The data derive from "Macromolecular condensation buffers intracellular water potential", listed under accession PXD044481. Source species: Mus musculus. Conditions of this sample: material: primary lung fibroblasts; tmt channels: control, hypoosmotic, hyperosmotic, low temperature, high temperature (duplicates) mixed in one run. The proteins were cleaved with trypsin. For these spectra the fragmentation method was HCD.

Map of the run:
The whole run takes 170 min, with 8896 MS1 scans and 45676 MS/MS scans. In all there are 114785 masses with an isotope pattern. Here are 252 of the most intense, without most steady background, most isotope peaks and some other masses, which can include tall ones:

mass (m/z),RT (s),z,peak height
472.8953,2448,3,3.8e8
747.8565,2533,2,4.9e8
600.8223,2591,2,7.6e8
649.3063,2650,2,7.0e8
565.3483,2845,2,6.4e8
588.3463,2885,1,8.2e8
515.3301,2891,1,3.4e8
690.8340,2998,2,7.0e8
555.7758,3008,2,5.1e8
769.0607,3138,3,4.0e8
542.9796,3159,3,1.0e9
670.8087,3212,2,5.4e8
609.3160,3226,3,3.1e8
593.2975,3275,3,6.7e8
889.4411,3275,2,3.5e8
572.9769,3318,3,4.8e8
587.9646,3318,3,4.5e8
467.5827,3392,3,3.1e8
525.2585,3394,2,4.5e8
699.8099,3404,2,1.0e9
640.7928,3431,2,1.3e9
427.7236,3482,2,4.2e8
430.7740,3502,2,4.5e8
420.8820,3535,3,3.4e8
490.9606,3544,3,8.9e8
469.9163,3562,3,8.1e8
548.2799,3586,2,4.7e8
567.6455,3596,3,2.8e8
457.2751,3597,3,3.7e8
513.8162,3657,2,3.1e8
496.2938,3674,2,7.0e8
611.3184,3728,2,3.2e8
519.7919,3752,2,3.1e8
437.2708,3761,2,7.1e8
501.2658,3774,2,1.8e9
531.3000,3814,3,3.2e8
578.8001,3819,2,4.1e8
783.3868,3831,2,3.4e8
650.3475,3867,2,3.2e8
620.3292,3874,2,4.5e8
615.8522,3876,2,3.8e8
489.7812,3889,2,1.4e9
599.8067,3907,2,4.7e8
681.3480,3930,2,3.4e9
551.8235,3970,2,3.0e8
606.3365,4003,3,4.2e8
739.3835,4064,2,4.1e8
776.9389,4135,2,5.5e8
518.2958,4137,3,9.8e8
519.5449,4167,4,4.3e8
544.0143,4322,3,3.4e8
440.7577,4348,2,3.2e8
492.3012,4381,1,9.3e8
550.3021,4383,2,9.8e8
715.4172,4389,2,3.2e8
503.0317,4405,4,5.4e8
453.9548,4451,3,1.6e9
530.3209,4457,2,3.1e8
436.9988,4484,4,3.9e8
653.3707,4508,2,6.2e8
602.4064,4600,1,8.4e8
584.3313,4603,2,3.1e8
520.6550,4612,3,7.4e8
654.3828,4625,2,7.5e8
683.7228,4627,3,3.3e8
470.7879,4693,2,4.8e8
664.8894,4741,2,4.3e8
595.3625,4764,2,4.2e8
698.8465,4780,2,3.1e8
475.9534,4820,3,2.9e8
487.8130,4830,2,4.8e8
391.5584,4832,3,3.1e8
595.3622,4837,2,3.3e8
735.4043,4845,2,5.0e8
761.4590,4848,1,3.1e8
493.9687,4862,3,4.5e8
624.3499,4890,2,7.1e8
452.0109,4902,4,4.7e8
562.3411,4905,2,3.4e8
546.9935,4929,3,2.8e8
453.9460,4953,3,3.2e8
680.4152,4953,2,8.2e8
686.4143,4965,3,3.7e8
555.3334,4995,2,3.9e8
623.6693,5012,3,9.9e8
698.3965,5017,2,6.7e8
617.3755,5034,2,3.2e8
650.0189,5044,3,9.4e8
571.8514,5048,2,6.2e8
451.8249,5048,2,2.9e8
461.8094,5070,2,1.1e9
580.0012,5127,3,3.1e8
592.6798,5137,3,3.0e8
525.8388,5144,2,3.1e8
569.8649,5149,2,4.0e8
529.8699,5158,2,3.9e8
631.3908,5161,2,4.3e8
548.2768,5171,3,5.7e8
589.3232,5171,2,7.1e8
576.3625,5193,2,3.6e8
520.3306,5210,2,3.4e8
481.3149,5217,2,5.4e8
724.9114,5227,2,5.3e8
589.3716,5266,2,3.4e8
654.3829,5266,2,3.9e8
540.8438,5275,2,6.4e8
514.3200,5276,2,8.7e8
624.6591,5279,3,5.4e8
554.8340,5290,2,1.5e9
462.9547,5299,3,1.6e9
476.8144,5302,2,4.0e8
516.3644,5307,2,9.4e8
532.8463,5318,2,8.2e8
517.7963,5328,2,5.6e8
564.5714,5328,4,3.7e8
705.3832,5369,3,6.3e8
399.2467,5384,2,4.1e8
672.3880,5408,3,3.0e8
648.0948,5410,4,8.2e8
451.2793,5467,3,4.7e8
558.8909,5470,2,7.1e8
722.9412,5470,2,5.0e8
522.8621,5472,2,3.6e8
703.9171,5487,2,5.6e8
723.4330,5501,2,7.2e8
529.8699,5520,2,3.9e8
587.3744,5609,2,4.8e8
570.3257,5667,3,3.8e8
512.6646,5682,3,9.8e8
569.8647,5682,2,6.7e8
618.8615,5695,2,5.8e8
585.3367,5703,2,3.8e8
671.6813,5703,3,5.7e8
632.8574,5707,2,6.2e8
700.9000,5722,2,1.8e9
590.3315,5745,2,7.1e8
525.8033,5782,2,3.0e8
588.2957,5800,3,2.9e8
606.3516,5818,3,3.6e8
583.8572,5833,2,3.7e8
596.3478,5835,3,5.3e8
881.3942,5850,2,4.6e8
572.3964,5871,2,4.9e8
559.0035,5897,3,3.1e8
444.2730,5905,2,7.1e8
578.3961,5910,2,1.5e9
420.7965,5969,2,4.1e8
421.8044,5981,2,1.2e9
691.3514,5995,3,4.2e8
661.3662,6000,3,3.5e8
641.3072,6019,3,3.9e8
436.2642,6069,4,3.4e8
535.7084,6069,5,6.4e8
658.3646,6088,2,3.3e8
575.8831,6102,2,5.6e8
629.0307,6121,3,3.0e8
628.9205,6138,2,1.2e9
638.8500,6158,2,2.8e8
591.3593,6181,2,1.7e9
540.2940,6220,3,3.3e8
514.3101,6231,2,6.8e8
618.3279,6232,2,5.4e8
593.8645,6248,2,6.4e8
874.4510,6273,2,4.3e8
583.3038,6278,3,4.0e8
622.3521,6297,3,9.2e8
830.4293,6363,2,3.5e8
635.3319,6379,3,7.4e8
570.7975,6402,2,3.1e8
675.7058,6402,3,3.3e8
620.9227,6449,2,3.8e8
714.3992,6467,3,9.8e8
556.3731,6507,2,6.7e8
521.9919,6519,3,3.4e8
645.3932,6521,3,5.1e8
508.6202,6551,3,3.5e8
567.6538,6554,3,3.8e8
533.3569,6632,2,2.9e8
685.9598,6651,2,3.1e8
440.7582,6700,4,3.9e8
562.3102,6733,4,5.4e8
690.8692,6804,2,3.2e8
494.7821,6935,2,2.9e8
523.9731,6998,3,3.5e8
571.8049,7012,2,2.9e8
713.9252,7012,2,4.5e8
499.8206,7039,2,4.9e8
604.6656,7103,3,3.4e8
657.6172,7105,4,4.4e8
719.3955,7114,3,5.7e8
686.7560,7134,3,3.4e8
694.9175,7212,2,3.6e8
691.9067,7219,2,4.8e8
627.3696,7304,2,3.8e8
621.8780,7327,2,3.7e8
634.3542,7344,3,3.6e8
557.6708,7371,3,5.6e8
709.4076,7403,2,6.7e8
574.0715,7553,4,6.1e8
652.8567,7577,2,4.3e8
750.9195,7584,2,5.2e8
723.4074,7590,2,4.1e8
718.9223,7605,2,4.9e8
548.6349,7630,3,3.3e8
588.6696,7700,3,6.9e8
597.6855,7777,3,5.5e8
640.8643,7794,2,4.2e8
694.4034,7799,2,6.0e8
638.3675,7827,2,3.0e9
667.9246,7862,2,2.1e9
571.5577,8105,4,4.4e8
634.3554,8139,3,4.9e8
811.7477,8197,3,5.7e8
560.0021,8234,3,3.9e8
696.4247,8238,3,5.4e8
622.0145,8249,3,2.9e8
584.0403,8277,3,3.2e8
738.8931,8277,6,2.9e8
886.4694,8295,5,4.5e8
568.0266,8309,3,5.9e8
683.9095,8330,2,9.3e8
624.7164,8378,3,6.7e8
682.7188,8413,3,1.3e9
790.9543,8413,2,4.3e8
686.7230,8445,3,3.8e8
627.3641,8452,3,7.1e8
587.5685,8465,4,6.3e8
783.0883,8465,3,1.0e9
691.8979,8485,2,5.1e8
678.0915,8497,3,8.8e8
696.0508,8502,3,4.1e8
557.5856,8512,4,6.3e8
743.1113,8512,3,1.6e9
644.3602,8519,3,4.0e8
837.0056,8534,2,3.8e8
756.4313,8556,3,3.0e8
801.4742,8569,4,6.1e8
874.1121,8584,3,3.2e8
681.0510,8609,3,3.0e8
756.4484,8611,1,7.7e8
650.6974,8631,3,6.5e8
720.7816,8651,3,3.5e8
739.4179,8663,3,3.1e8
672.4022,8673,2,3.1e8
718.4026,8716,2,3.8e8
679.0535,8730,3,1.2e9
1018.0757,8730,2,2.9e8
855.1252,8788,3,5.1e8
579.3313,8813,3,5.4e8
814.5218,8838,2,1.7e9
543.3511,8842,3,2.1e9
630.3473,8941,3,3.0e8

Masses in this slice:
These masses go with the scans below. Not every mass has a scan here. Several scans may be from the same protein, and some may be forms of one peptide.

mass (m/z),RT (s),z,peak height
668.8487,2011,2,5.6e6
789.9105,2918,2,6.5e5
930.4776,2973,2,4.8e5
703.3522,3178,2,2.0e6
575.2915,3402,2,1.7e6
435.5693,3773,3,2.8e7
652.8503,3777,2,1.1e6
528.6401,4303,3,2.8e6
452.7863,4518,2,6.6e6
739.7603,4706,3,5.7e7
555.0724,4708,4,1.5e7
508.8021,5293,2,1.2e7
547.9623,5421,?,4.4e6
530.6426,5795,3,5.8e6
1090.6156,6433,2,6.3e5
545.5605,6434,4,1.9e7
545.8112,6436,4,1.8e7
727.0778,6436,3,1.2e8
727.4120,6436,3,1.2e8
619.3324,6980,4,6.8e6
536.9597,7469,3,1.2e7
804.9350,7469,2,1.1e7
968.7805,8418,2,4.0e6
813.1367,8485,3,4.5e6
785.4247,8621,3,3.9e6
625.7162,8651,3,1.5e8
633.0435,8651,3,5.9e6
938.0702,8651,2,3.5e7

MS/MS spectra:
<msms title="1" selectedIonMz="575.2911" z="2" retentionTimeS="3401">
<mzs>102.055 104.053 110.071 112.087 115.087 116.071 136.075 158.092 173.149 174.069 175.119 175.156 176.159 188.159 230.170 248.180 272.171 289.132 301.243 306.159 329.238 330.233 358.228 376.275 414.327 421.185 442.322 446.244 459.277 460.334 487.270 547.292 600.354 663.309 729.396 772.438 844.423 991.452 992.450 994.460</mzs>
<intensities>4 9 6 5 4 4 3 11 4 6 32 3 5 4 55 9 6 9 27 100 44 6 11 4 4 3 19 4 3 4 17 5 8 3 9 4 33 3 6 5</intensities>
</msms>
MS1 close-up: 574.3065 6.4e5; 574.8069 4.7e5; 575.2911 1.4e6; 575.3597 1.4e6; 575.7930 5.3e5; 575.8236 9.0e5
Suggested sequence: (+229.16)-QELEDMR - almost certain, 99%
From: Coiled-coil domain-containing protein 91 (Ccdc91, Q9D8L5)
Marked peaks:
- 306.159: y2
- 230.170: cleaved tag
- 844.423: b5
- 175.119: y1
- 487.270: b2
- 358.228: b1
- 158.092: y1-NH3
- 729.396: b4
- 104.053: Imm-M
- 289.132: y2-NH3
- 600.354: b3
- 330.233: a1
- 112.087: Imm-R-NH3
- 102.055: Imm-E
- 421.185: y3
- 459.277: a2
- 663.309: y5

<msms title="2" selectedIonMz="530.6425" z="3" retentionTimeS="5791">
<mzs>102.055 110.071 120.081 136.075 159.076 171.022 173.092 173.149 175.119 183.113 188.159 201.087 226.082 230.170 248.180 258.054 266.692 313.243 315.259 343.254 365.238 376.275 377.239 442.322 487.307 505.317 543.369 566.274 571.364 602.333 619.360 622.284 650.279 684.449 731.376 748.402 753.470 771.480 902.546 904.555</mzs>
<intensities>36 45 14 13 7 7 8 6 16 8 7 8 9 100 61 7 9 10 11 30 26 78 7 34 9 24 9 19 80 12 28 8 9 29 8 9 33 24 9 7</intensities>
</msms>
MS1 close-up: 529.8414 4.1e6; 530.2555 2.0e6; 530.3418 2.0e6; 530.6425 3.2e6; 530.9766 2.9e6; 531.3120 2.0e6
Suggested sequence: (+229.16)-LVELSAENEK(+229.16) - almost certain, 99%
From: CCAAT/enhancer-binding protein delta (Cebpd, Q00322)
Marked peaks:
- 230.170: cleaved tag
- 571.364: b3
- 376.275: y1
- 102.055: Imm-E
- 442.322: b2
- 753.470: b5-H2O
- 343.254: b1
- 684.449: b4
- 619.360: y3
- 505.317: y2
- 771.480: b5
- 602.333: y3-NH3
- 315.259: a1
- 543.369: a3
- 487.307: y2-H2O
- 748.402: y4
- 201.087: internal-AE
- 731.376: y4-NH3
- 173.092: internal-AE-CO
- 159.076: internal-SA

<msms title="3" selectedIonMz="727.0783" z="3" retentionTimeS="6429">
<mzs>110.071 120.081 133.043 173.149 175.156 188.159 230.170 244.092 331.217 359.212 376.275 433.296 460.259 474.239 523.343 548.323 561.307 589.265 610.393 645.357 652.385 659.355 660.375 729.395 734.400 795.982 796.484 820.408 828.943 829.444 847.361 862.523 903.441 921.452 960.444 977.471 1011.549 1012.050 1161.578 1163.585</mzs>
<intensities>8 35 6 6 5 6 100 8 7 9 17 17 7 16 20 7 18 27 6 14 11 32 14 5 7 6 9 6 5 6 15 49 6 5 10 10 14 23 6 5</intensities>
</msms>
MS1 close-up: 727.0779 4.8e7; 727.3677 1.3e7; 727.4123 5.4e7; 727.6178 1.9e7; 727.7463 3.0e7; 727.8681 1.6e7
Suggested sequence: (+229.16)-EDDSGNLK(+229.16)PLEFK(+229.16) - almost certain, 99%
From: CD2-associated protein (Cd2ap, Q9JLQ0)
Marked peaks:
- 230.170: cleaved tag
- 862.523: y5
- 120.081: Imm-F
- 659.355: b8^2+
- 589.265: b3
- 523.343: y2
- 376.275: y1
- 474.239: b2
- 847.361: b6
- 652.385: y3
- 960.444: b7
- 796.484: y10^2+ isotope
- 359.212: b1
- 331.217: a1
- 829.444: b11^2+ isotope
- 795.982: y10^2+
- 610.393: y6^2+
- 828.943: b11^2+

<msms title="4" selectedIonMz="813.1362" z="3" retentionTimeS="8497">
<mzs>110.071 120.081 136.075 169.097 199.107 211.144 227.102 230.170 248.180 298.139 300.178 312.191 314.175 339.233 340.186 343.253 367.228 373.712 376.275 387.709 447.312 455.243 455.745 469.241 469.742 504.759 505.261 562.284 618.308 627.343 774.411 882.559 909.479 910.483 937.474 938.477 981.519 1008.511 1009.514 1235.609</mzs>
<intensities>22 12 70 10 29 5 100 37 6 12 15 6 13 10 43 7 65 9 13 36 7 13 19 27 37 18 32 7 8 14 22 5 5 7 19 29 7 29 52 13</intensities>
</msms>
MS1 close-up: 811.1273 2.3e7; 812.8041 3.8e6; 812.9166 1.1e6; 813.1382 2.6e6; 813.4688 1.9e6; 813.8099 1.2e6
Suggested sequence: no confident match

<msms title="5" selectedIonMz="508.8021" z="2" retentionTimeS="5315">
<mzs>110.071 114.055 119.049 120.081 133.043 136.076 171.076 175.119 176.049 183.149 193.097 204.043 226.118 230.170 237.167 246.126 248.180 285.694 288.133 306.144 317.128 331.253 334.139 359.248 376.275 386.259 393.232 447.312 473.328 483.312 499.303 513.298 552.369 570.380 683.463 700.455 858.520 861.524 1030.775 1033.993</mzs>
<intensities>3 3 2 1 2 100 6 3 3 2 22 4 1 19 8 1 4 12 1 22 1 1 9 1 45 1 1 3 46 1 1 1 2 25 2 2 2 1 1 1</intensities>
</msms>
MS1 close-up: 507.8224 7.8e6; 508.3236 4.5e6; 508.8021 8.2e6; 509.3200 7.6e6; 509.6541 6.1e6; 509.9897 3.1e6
Suggested sequence: (+42.01)-AGYLPPK(+229.16) - almost certain, 99%
From: Phospholipid scramblase 3 (Plscr3, Q9JIZ9)
Marked peaks:
- 136.076: Imm-Y
- 473.328: y2
- 376.275: y1
- 570.380: y3
- 306.144: a3
- 230.170: cleaved tag
- 334.139: b3
- 171.076: b2
- 114.055: b1
- 552.369: y3-H2O
- 683.463: y4
- 359.248: y1-NH3

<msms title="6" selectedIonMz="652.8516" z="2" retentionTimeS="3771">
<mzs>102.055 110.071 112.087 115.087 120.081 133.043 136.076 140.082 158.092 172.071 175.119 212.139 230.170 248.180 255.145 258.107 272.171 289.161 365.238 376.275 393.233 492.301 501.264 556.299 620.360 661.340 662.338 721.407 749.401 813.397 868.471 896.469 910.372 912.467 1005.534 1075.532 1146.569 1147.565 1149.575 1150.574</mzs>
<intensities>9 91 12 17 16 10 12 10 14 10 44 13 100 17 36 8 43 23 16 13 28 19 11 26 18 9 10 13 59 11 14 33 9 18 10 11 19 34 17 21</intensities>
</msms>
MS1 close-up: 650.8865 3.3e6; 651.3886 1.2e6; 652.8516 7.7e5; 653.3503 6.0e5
Suggested sequence: (+229.16)-YVQEFHPR - almost certain, 99%
From: Protein SCO2 homolog, mitochondrial (Sco2, Q8VCL2)
Marked peaks:
- 230.170: cleaved tag
- 110.071: Imm-H
- 749.401: b4
- 175.119: y1
- 272.171: y2
- 255.145: y2-NH3
- 896.469: b5
- 393.233: b1
- 556.299: y4
- 492.301: b2
- 912.467: y7
- 620.360: b3
- 120.081: Imm-F
- 365.238: a1
- 158.092: y1-NH3
- 868.471: a5
- 721.407: a4
- 112.087: Imm-R-NH3
- 136.076: Imm-Y
- 813.397: y6
- 102.055: Imm-E
- 258.107: internal-QE

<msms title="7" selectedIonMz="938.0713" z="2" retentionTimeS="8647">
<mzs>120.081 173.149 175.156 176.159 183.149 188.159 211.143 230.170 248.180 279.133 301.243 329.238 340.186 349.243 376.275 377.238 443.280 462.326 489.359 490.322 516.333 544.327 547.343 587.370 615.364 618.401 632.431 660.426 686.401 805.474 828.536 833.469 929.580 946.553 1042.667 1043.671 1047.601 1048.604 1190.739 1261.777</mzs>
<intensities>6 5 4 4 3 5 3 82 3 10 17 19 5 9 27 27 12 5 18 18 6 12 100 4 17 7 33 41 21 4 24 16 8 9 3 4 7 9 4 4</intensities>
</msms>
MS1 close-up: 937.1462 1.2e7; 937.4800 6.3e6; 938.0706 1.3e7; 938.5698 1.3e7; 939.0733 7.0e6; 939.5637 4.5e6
Suggested sequence: (+229.16)-VNTAAFLTPLELK(+229.16) - almost certain, 99%
From: CD2-associated protein (Cd2ap, Q9JLQ0)
Marked peaks:
- 230.170: cleaved tag
- 376.275: y1
- 828.536: y5
- 686.401: b5
- 329.238: b1
- 489.359: y2
- 301.243: a1
- 615.364: b4
- 833.469: b6
- 443.280: b2
- 544.327: b3
- 946.553: b7
- 1048.604: b8 isotope
- 929.580: y6
- 1047.601: b8
- 618.401: y3
- 516.333: a3
- 120.081: Imm-F
- 340.186: internal-PLE
- 587.370: a4
- 805.474: a6
- 1042.667: y7

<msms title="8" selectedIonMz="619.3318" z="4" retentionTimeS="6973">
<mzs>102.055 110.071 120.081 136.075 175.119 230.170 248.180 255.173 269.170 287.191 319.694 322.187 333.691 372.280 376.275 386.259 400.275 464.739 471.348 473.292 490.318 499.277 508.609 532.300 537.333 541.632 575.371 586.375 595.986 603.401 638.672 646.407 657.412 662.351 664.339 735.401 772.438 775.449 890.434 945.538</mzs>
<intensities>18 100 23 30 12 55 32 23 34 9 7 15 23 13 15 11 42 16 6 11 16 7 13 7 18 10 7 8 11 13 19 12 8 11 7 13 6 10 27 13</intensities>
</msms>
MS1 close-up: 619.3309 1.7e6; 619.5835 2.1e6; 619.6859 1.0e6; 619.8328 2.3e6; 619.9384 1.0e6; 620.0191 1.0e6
Suggested sequence: (+229.16)-GLHEFDALK(+229.16)DPEVNEFR - almost certain, 99%
From: Phosphatidylinositol 4,5-bisphosphate 3-kinase catalytic subunit beta isoform (Pik3cb, Q8BTI9)
Marked peaks:
- 110.071: Imm-H
- 230.170: cleaved tag
- 400.275: b2
- 269.170: b3^2+
- 890.434: y7
- 120.081: Imm-F
- 333.691: b4^2+
- 102.055: Imm-E
- 537.333: b3
- 464.739: b6^2+
- 322.187: y2
- 372.280: a2
- 175.119: y1
- 473.292: internal-K(+229.16)D
- 287.191: b1
- 657.412: internal-DALK(+229.16)
- 586.375: internal-LK(+229.16)D
- 664.339: y5
- 471.348: internal-LK(+229.16)

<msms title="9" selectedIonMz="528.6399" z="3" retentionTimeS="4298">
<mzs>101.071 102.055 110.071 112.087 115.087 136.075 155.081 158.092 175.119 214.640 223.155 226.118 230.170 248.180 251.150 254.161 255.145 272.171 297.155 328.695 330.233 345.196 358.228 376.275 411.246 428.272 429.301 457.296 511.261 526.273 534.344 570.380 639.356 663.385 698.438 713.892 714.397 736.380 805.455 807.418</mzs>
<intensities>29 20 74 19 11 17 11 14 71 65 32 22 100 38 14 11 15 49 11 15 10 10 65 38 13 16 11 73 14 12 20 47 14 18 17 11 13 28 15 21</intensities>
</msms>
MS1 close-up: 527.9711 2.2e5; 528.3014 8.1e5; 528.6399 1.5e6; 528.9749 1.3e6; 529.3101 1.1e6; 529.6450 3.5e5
Suggested sequence: (+229.16)-QVLQTELDRPR - almost certain, 99%
From: Microtubule cross-linking factor 2 (Mtcl2, E1U8D0)
Marked peaks:
- 230.170: cleaved tag
- 457.296: b2
- 175.119: y1
- 214.640: y3^2+
- 358.228: b1
- 272.171: y2
- 570.380: b3
- 101.071: Imm-Q
- 102.055: Imm-E
- 112.087: Imm-R-NH3
- 698.438: b4
- 428.272: y3
- 328.695: y5^2+
- 255.145: y2-NH3
- 639.356: y5-NH3
- 158.092: y1-NH3
- 411.246: y3-NH3
- 526.273: y4-NH3
- 254.161: y2-H2O
- 429.301: a2
- 330.233: a1

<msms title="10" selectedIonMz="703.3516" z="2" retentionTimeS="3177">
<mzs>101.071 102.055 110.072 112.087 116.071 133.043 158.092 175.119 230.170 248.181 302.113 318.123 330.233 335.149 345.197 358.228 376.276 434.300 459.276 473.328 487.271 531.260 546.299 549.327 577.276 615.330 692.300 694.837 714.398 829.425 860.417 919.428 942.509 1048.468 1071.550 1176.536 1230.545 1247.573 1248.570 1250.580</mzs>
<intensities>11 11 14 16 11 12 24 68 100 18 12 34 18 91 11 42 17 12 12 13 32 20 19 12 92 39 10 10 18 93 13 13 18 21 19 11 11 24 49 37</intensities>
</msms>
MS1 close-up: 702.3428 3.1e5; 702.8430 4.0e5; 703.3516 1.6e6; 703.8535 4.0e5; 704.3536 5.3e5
Suggested sequence: (+229.16)-QEQVDLEC(+57.02)R - almost certain, 99%
From: Nuclear receptor corepressor 1 (Ncor1, Q5RIM6)
Marked peaks:
- 230.170: cleaved tag
- 829.425: b5
- 577.276: y4
- 335.149: y2
- 175.119: y1
- 358.228: b1
- 615.330: b3
- 318.123: y2-NH3
- 487.271: b2
- 158.092: y1-NH3
- 1048.468: y8
- 1071.550: b7
- 714.398: b4
- 942.509: b6
- 330.233: a1
- 112.087: Imm-R-NH3
- 919.428: y7
- 133.043: Imm-C(cam)
- 459.276: a2
- 102.055: Imm-E
- 101.071: Imm-Q
- 694.837: parent-NH3^2+
- 692.300: y5

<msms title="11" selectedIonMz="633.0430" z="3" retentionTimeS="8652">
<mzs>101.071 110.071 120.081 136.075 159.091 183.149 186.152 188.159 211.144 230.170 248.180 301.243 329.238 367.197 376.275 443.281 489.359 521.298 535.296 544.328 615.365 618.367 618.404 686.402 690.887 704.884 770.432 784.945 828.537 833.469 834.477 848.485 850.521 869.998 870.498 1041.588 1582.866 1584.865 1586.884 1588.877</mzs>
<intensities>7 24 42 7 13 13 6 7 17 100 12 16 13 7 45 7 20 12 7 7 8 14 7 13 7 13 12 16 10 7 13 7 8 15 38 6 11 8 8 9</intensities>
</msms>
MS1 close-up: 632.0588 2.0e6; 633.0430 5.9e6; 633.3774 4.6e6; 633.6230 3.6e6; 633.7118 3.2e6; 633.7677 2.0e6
Relative to scan 7, the neutral mass is about 21.98 Da heavier. Shared peaks include scan 7's b1, b2, b3, b4, b5, b6, y1 and y2. Shifted by that mass: that scan's y5 to 850.521.
Suggested sequence: (+229.16)-VNTAAFLTPLELK(+229.16) plus a sodium ion in place of a proton (+21.982 Da), site not determined - highly likely, 90%
From: CD2-associated protein (Cd2ap, Q9JLQ0)
Marked peaks:
- 230.170: cleaved tag
- 376.275: y1
- 120.081: Imm-F
- 489.359: y2
- 301.243: a1
- 784.945: y12^2+
- 329.238: b1
- 686.402: b5
- 850.521: y5
- 615.365: b4
- 544.328: b3
- 833.469: b6
- 443.281: b2

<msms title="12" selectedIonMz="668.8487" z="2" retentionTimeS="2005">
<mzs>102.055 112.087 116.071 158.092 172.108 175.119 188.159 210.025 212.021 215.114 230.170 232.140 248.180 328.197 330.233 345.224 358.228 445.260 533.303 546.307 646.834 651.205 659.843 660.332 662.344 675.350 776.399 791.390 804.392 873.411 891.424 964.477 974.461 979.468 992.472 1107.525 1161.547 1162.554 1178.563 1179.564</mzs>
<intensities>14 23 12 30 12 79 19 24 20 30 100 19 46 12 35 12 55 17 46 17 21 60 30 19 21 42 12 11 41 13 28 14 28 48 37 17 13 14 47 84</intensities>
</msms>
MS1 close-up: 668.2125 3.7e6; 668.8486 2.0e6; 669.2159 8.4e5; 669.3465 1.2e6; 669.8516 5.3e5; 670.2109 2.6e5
Suggested sequence: (+229.16)-QSTEESTIGR - almost certain, 99%
From: Zinc transporter ZIP10 (Slc39a10, Q6P5F6)
Marked peaks:
- 230.170: cleaved tag
- 175.119: y1
- 358.228: b1
- 979.468: y9
- 533.303: y5
- 675.350: b4
- 804.392: b5
- 992.472: b7
- 330.233: a1
- 158.092: y1-NH3
- 215.114: y2-NH3
- 659.843: parent-H2O^2+
- 974.461: b7-H2O
- 891.424: b6
- 112.087: Imm-R-NH3
- 662.344: y6
- 232.140: y2
- 660.332: parent-NH3^2+
- 445.260: b2
- 546.307: b3
- 964.477: a7
- 102.055: Imm-E
- 873.411: b6-H2O
- 345.224: y3
- 776.399: a5
- 328.197: y3-NH3
- 791.390: y7

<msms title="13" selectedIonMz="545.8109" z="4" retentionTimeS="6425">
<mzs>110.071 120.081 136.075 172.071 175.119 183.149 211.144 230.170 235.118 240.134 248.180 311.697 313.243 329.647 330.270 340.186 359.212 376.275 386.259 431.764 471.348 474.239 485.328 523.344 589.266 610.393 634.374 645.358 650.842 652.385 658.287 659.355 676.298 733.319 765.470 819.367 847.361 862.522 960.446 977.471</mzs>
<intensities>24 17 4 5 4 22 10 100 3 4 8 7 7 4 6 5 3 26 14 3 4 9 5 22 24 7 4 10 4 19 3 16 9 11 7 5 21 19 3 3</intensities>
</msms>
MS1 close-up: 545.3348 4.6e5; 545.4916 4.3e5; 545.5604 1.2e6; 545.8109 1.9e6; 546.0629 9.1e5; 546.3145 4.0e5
Suggested sequence: (+229.16)-EDDSGNLK(+229.16)PLEFK(+229.16) at M+1 - almost certain, 99%
From: CD2-associated protein (Cd2ap, Q9JLQ0)
Marked peaks:
- 230.170: cleaved tag
- 376.275: y1
- 589.266: b3
- 523.344: y2
- 183.149: internal-PL-CO
- 847.361: b6
- 652.385: y3
- 862.522: y5
- 120.081: Imm-F
- 659.355: b8^2+
- 733.319: b5
- 211.144: internal-PL
- 676.298: b4
- 474.239: b2
- 610.393: y6^2+
- 765.470: y4
- 819.367: a6
- 172.071: internal-GN
- 340.186: internal-PLE
- 650.842: b8-NH3^2+
- 634.374: y3-H2O
- 471.348: internal-LK(+229.16)
- 359.212: b1
- 431.764: y5^2+
- 960.446: b7
- 658.287: b4-H2O

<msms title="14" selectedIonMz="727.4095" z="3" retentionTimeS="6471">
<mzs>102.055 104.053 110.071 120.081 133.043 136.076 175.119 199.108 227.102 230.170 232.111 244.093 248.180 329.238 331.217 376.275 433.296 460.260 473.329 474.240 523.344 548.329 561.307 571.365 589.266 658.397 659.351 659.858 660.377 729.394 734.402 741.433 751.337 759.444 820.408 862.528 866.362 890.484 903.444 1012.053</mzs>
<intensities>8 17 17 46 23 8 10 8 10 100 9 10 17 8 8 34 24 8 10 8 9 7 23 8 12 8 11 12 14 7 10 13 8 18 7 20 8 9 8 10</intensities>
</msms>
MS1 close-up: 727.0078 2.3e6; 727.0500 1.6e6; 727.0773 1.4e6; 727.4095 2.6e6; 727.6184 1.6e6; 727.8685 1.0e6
Suggested sequence: (+229.16)-EDDSGNLK(+229.16)PLEFK(+229.16) at M+1 - about even, 60%; (+229.16)-EDDSGN(+0.98)LK(+229.16)PLEFK(+229.16) - less likely, 5%
From: CD2-associated protein (Cd2ap, Q9JLQ0), if the peptide is right
Marked peaks, taking the likeliest candidate:
- 230.170: cleaved tag
- 120.081: Imm-F
- 376.275: y1
- 862.528: y5
- 659.858: b8^2+ isotope
- 589.266: b3
- 659.351: b8^2+
- 523.344: y2
- 474.240: b2
- 102.055: Imm-E
- 331.217: a1

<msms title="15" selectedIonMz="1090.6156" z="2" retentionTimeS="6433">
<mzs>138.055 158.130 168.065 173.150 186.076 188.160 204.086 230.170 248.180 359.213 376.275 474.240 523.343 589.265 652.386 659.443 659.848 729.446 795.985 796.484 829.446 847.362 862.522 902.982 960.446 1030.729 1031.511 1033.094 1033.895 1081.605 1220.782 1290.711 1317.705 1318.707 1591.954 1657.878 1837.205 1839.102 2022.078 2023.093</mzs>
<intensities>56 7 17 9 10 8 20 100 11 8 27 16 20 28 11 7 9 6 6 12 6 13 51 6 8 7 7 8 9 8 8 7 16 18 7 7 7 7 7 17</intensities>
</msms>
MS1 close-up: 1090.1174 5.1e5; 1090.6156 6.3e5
Suggested sequence: (+229.16)-EDDSGNLK(+229.16)PLEFK(+229.16) at M+1 - almost certain, 99%
From: CD2-associated protein (Cd2ap, Q9JLQ0)
Marked peaks:
- 230.170: cleaved tag
- 862.522: y5
- 589.265: b3
- 376.275: y1
- 523.343: y2
- 1318.707: b8 isotope
- 1317.705: b8
- 474.240: b2
- 847.362: b6
- 796.484: y10^2+ isotope
- 652.386: y3
- 359.213: b1
- 1081.605: parent-NH3^2+
- 960.446: b7
- 795.985: y10^2+

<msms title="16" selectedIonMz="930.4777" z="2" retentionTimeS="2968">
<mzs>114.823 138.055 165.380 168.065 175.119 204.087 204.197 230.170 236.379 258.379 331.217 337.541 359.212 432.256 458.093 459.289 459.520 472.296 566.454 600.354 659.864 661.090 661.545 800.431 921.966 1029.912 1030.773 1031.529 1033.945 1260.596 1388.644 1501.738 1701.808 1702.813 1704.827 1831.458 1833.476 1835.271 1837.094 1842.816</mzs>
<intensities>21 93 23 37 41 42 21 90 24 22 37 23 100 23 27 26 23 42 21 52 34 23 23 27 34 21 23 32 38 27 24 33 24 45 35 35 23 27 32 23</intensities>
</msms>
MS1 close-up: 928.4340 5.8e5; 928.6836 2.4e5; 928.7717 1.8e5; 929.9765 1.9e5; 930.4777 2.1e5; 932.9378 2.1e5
Suggested sequence: unidentified

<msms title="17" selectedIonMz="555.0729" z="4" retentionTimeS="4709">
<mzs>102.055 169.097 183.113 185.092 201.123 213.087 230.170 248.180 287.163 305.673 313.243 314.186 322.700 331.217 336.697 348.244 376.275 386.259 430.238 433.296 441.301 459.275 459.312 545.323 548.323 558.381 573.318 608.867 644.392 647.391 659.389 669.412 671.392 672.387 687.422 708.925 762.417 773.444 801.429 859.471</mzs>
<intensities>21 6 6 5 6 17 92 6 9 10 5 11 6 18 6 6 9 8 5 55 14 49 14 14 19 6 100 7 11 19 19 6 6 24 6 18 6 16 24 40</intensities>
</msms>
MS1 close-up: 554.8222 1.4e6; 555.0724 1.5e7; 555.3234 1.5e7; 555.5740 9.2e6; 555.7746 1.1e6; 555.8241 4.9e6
Suggested sequence: (+229.16)-TQNVEVTK(+229.16)PDVDGK(+229.16) - almost certain, 99%
From: CD2-associated protein (Cd2ap, Q9JLQ0)
Marked peaks:
- 573.318: b3
- 230.170: cleaved tag
- 433.296: y2
- 459.275: b2
- 859.471: y6
- 672.387: b4
- 801.429: b5
- 102.055: Imm-E
- 548.323: y3
- 647.391: y4
- 659.389: y8^2+
- 708.925: y9^2+
- 331.217: b1
- 213.087: internal-PD
- 773.444: y10^2+
- 441.301: internal-TK(+229.16)-H2O
- 545.323: a3
- 459.312: internal-TK(+229.16)
- 644.392: a4
- 376.275: y1
- 608.867: y7^2+
- 201.123: internal-VT
- 762.417: y5
- 687.422: internal-EVTK(+229.16)
- 669.412: internal-K(+229.16)PDV
- 671.392: b8-NH3^2+
- 558.381: internal-VTK(+229.16)
- 183.113: internal-VT-H2O
- 185.092: internal-PD-CO
- 430.238: y6^2+

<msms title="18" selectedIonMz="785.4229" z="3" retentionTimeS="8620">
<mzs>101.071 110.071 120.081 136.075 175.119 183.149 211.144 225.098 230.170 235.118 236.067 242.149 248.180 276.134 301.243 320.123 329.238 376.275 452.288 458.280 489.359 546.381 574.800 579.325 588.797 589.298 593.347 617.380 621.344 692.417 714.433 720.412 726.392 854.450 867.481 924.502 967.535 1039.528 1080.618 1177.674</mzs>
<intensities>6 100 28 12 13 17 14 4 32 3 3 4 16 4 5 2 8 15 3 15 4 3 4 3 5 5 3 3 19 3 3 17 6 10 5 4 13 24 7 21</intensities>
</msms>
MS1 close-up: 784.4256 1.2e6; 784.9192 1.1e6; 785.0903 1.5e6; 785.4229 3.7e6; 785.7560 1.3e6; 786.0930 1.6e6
Suggested sequence: (+229.16)-VEYVFGDHPLIQFQYIR at M+1 - almost certain, 99%
From: Phosphatidylinositol 4,5-bisphosphate 3-kinase catalytic subunit beta isoform (Pik3cb, Q8BTI9)
Marked peaks:
- 110.071: Imm-H
- 230.170: cleaved tag
- 120.081: Imm-F
- 1039.528: b7
- 1177.674: y9
- 621.344: b3
- 720.412: b4
- 183.149: internal-PL-CO
- 458.280: b2
- 211.144: internal-PL
- 175.119: y1
- 967.535: y7
- 136.075: Imm-Y
- 854.450: y6
- 329.238: b1
- 1080.618: y8
- 101.071: Imm-Q
- 726.392: y5
- 301.243: a1
- 589.298: b8^2+ isotope
- 588.797: b8^2+
- 867.481: b5
- 242.149: internal-IQ
- 276.134: internal-QF
- 924.502: b6
- 593.347: a3
- 235.118: internal-HP
- 692.417: a4
- 579.325: y4
- 452.288: internal-PLIQ
- 320.123: internal-FGD

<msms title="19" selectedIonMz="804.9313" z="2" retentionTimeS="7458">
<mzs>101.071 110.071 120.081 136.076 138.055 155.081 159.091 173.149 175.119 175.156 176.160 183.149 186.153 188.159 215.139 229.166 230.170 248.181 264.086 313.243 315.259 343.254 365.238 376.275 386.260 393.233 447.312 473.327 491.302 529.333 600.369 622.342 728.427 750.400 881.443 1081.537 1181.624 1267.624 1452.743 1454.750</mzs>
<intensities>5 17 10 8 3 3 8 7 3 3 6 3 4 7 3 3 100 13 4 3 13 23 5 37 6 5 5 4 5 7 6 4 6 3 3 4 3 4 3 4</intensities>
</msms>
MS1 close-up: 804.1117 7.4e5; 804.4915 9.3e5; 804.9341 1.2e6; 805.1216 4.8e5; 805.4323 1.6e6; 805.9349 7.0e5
Suggested sequence: (+229.16)-LWAQMQMDK(+229.16) - almost certain, 99%
From: Ran-binding protein 3 (Ranbp3, Q9CT10)
Marked peaks:
- 230.170: cleaved tag
- 376.275: y1
- 343.254: b1
- 315.259: a1
- 159.091: Imm-W
- 529.333: b2
- 600.369: b3
- 728.427: b4
- 101.071: Imm-Q
- 491.302: y2
- 622.342: y3
- 881.443: y5
- 750.400: y4

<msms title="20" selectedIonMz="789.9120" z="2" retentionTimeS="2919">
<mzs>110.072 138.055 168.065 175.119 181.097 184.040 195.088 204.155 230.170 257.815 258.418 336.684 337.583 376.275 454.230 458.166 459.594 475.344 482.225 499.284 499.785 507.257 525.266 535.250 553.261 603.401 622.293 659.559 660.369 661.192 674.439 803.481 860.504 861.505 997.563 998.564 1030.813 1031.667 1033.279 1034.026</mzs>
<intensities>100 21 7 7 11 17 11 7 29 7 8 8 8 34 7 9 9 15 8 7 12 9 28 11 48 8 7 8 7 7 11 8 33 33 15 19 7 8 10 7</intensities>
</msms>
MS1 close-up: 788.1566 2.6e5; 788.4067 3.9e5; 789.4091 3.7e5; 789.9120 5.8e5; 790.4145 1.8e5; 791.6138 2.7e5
Suggested sequence: unknown

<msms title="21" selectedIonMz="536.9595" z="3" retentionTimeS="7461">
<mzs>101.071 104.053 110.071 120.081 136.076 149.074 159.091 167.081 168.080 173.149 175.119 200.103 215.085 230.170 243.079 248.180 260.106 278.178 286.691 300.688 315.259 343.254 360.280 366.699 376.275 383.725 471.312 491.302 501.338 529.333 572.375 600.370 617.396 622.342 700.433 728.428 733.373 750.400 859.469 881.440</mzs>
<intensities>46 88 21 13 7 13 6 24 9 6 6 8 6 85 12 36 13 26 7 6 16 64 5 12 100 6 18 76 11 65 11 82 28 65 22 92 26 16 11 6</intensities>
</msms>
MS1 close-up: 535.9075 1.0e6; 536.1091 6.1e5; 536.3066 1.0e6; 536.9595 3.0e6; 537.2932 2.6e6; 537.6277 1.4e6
The same neutral mass as scan 19, in a different charge state and at about the same time. Shared peaks include scan 19's b2, b3, b4, y1, y2, y3, y4 and y5.
Suggested sequence: (+229.16)-LWAQMQMDK(+229.16) - almost certain, 99%
From: Ran-binding protein 3 (Ranbp3, Q9CT10)
Marked peaks:
- 376.275: y1
- 728.428: b4
- 104.053: Imm-M
- 230.170: cleaved tag
- 600.370: b3
- 491.302: y2
- 622.342: y3
- 529.333: b2
- 343.254: b1
- 101.071: Imm-Q
- 733.373: y4-NH3
- 700.433: a4
- 315.259: a1
- 750.400: y4
- 260.106: internal-QM
- 366.699: y4-H2O^2+
- 501.338: a2
- 859.469: b5
- 572.375: a3
- 200.103: internal-AQ
- 881.440: y5
- 159.091: Imm-W

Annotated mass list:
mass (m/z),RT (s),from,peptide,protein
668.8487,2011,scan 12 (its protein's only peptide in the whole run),(+229.16)-QSTEESTIGR,Slc39a10 (rests on one peptide)
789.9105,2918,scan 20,unassigned,-
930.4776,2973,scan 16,unassigned,-
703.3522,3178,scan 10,(+229.16)-QEQVDLEC(+57.02)R,Ncor1
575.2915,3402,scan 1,(+229.16)-QELEDMR,Ccdc91
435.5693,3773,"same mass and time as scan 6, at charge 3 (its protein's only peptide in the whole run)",(+229.16)-YVQEFHPR,Sco2 (rests on one peptide)
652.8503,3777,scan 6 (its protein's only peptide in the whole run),(+229.16)-YVQEFHPR,Sco2 (rests on one peptide)
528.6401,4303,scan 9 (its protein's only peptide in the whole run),(+229.16)-QVLQTELDRPR,Mtcl2 (rests on one peptide)
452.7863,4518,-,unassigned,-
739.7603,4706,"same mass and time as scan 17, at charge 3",(+229.16)-TQNVEVTK(+229.16)PDVDGK(+229.16),Cd2ap
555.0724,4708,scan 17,(+229.16)-TQNVEVTK(+229.16)PDVDGK(+229.16),Cd2ap
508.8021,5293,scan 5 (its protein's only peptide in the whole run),(+42.01)-AGYLPPK(+229.16),Plscr3 (rests on one peptide)
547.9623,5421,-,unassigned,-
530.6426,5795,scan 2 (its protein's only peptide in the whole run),(+229.16)-LVELSAENEK(+229.16),Cebpd (rests on one peptide)
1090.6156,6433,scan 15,(+229.16)-EDDSGNLK(+229.16)PLEFK(+229.16) at M+1,Cd2ap
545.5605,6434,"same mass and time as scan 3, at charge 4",(+229.16)-EDDSGNLK(+229.16)PLEFK(+229.16),Cd2ap
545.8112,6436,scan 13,(+229.16)-EDDSGNLK(+229.16)PLEFK(+229.16) at M+1,Cd2ap
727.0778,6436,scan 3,(+229.16)-EDDSGNLK(+229.16)PLEFK(+229.16),Cd2ap
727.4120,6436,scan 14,(+229.16)-EDDSGNLK(+229.16)PLEFK(+229.16) at M+1 (uncertain),"Cd2ap, if the peptide is right"
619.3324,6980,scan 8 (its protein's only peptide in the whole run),(+229.16)-GLHEFDALK(+229.16)DPEVNEFR,Pik3cb (rests on one peptide)
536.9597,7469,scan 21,(+229.16)-LWAQMQMDK(+229.16),Ranbp3
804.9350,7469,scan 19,(+229.16)-LWAQMQMDK(+229.16),Ranbp3
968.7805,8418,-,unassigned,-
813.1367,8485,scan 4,unassigned,-
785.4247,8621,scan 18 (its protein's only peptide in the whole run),(+229.16)-VEYVFGDHPLIQFQYIR at M+1,Pik3cb (rests on one peptide)
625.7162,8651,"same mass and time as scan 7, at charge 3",(+229.16)-VNTAAFLTPLELK(+229.16),Cd2ap
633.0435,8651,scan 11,"(+229.16)-VNTAAFLTPLELK(+229.16), carrying a sodium ion in place of a proton (+21.982 Da) at an undetermined site",Cd2ap
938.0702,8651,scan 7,(+229.16)-VNTAAFLTPLELK(+229.16),Cd2ap

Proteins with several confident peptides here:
- Scans 3, 7, 11, 13, 15 and 17: 3 peptides of CD2-associated protein (Cd2ap, Q9JLQ0). These scans cover residues 254-267, 524-536 and 556-568 of its 637 residues. Scan 14 may belong here too.
- Scans 8 and 18: 2 peptides of Phosphatidylinositol 4,5-bisphosphate 3-kinase catalytic subunit beta isoform (Pik3cb, Q8BTI9). These scans cover residues 127-143 and 248-264 of its 1064 residues.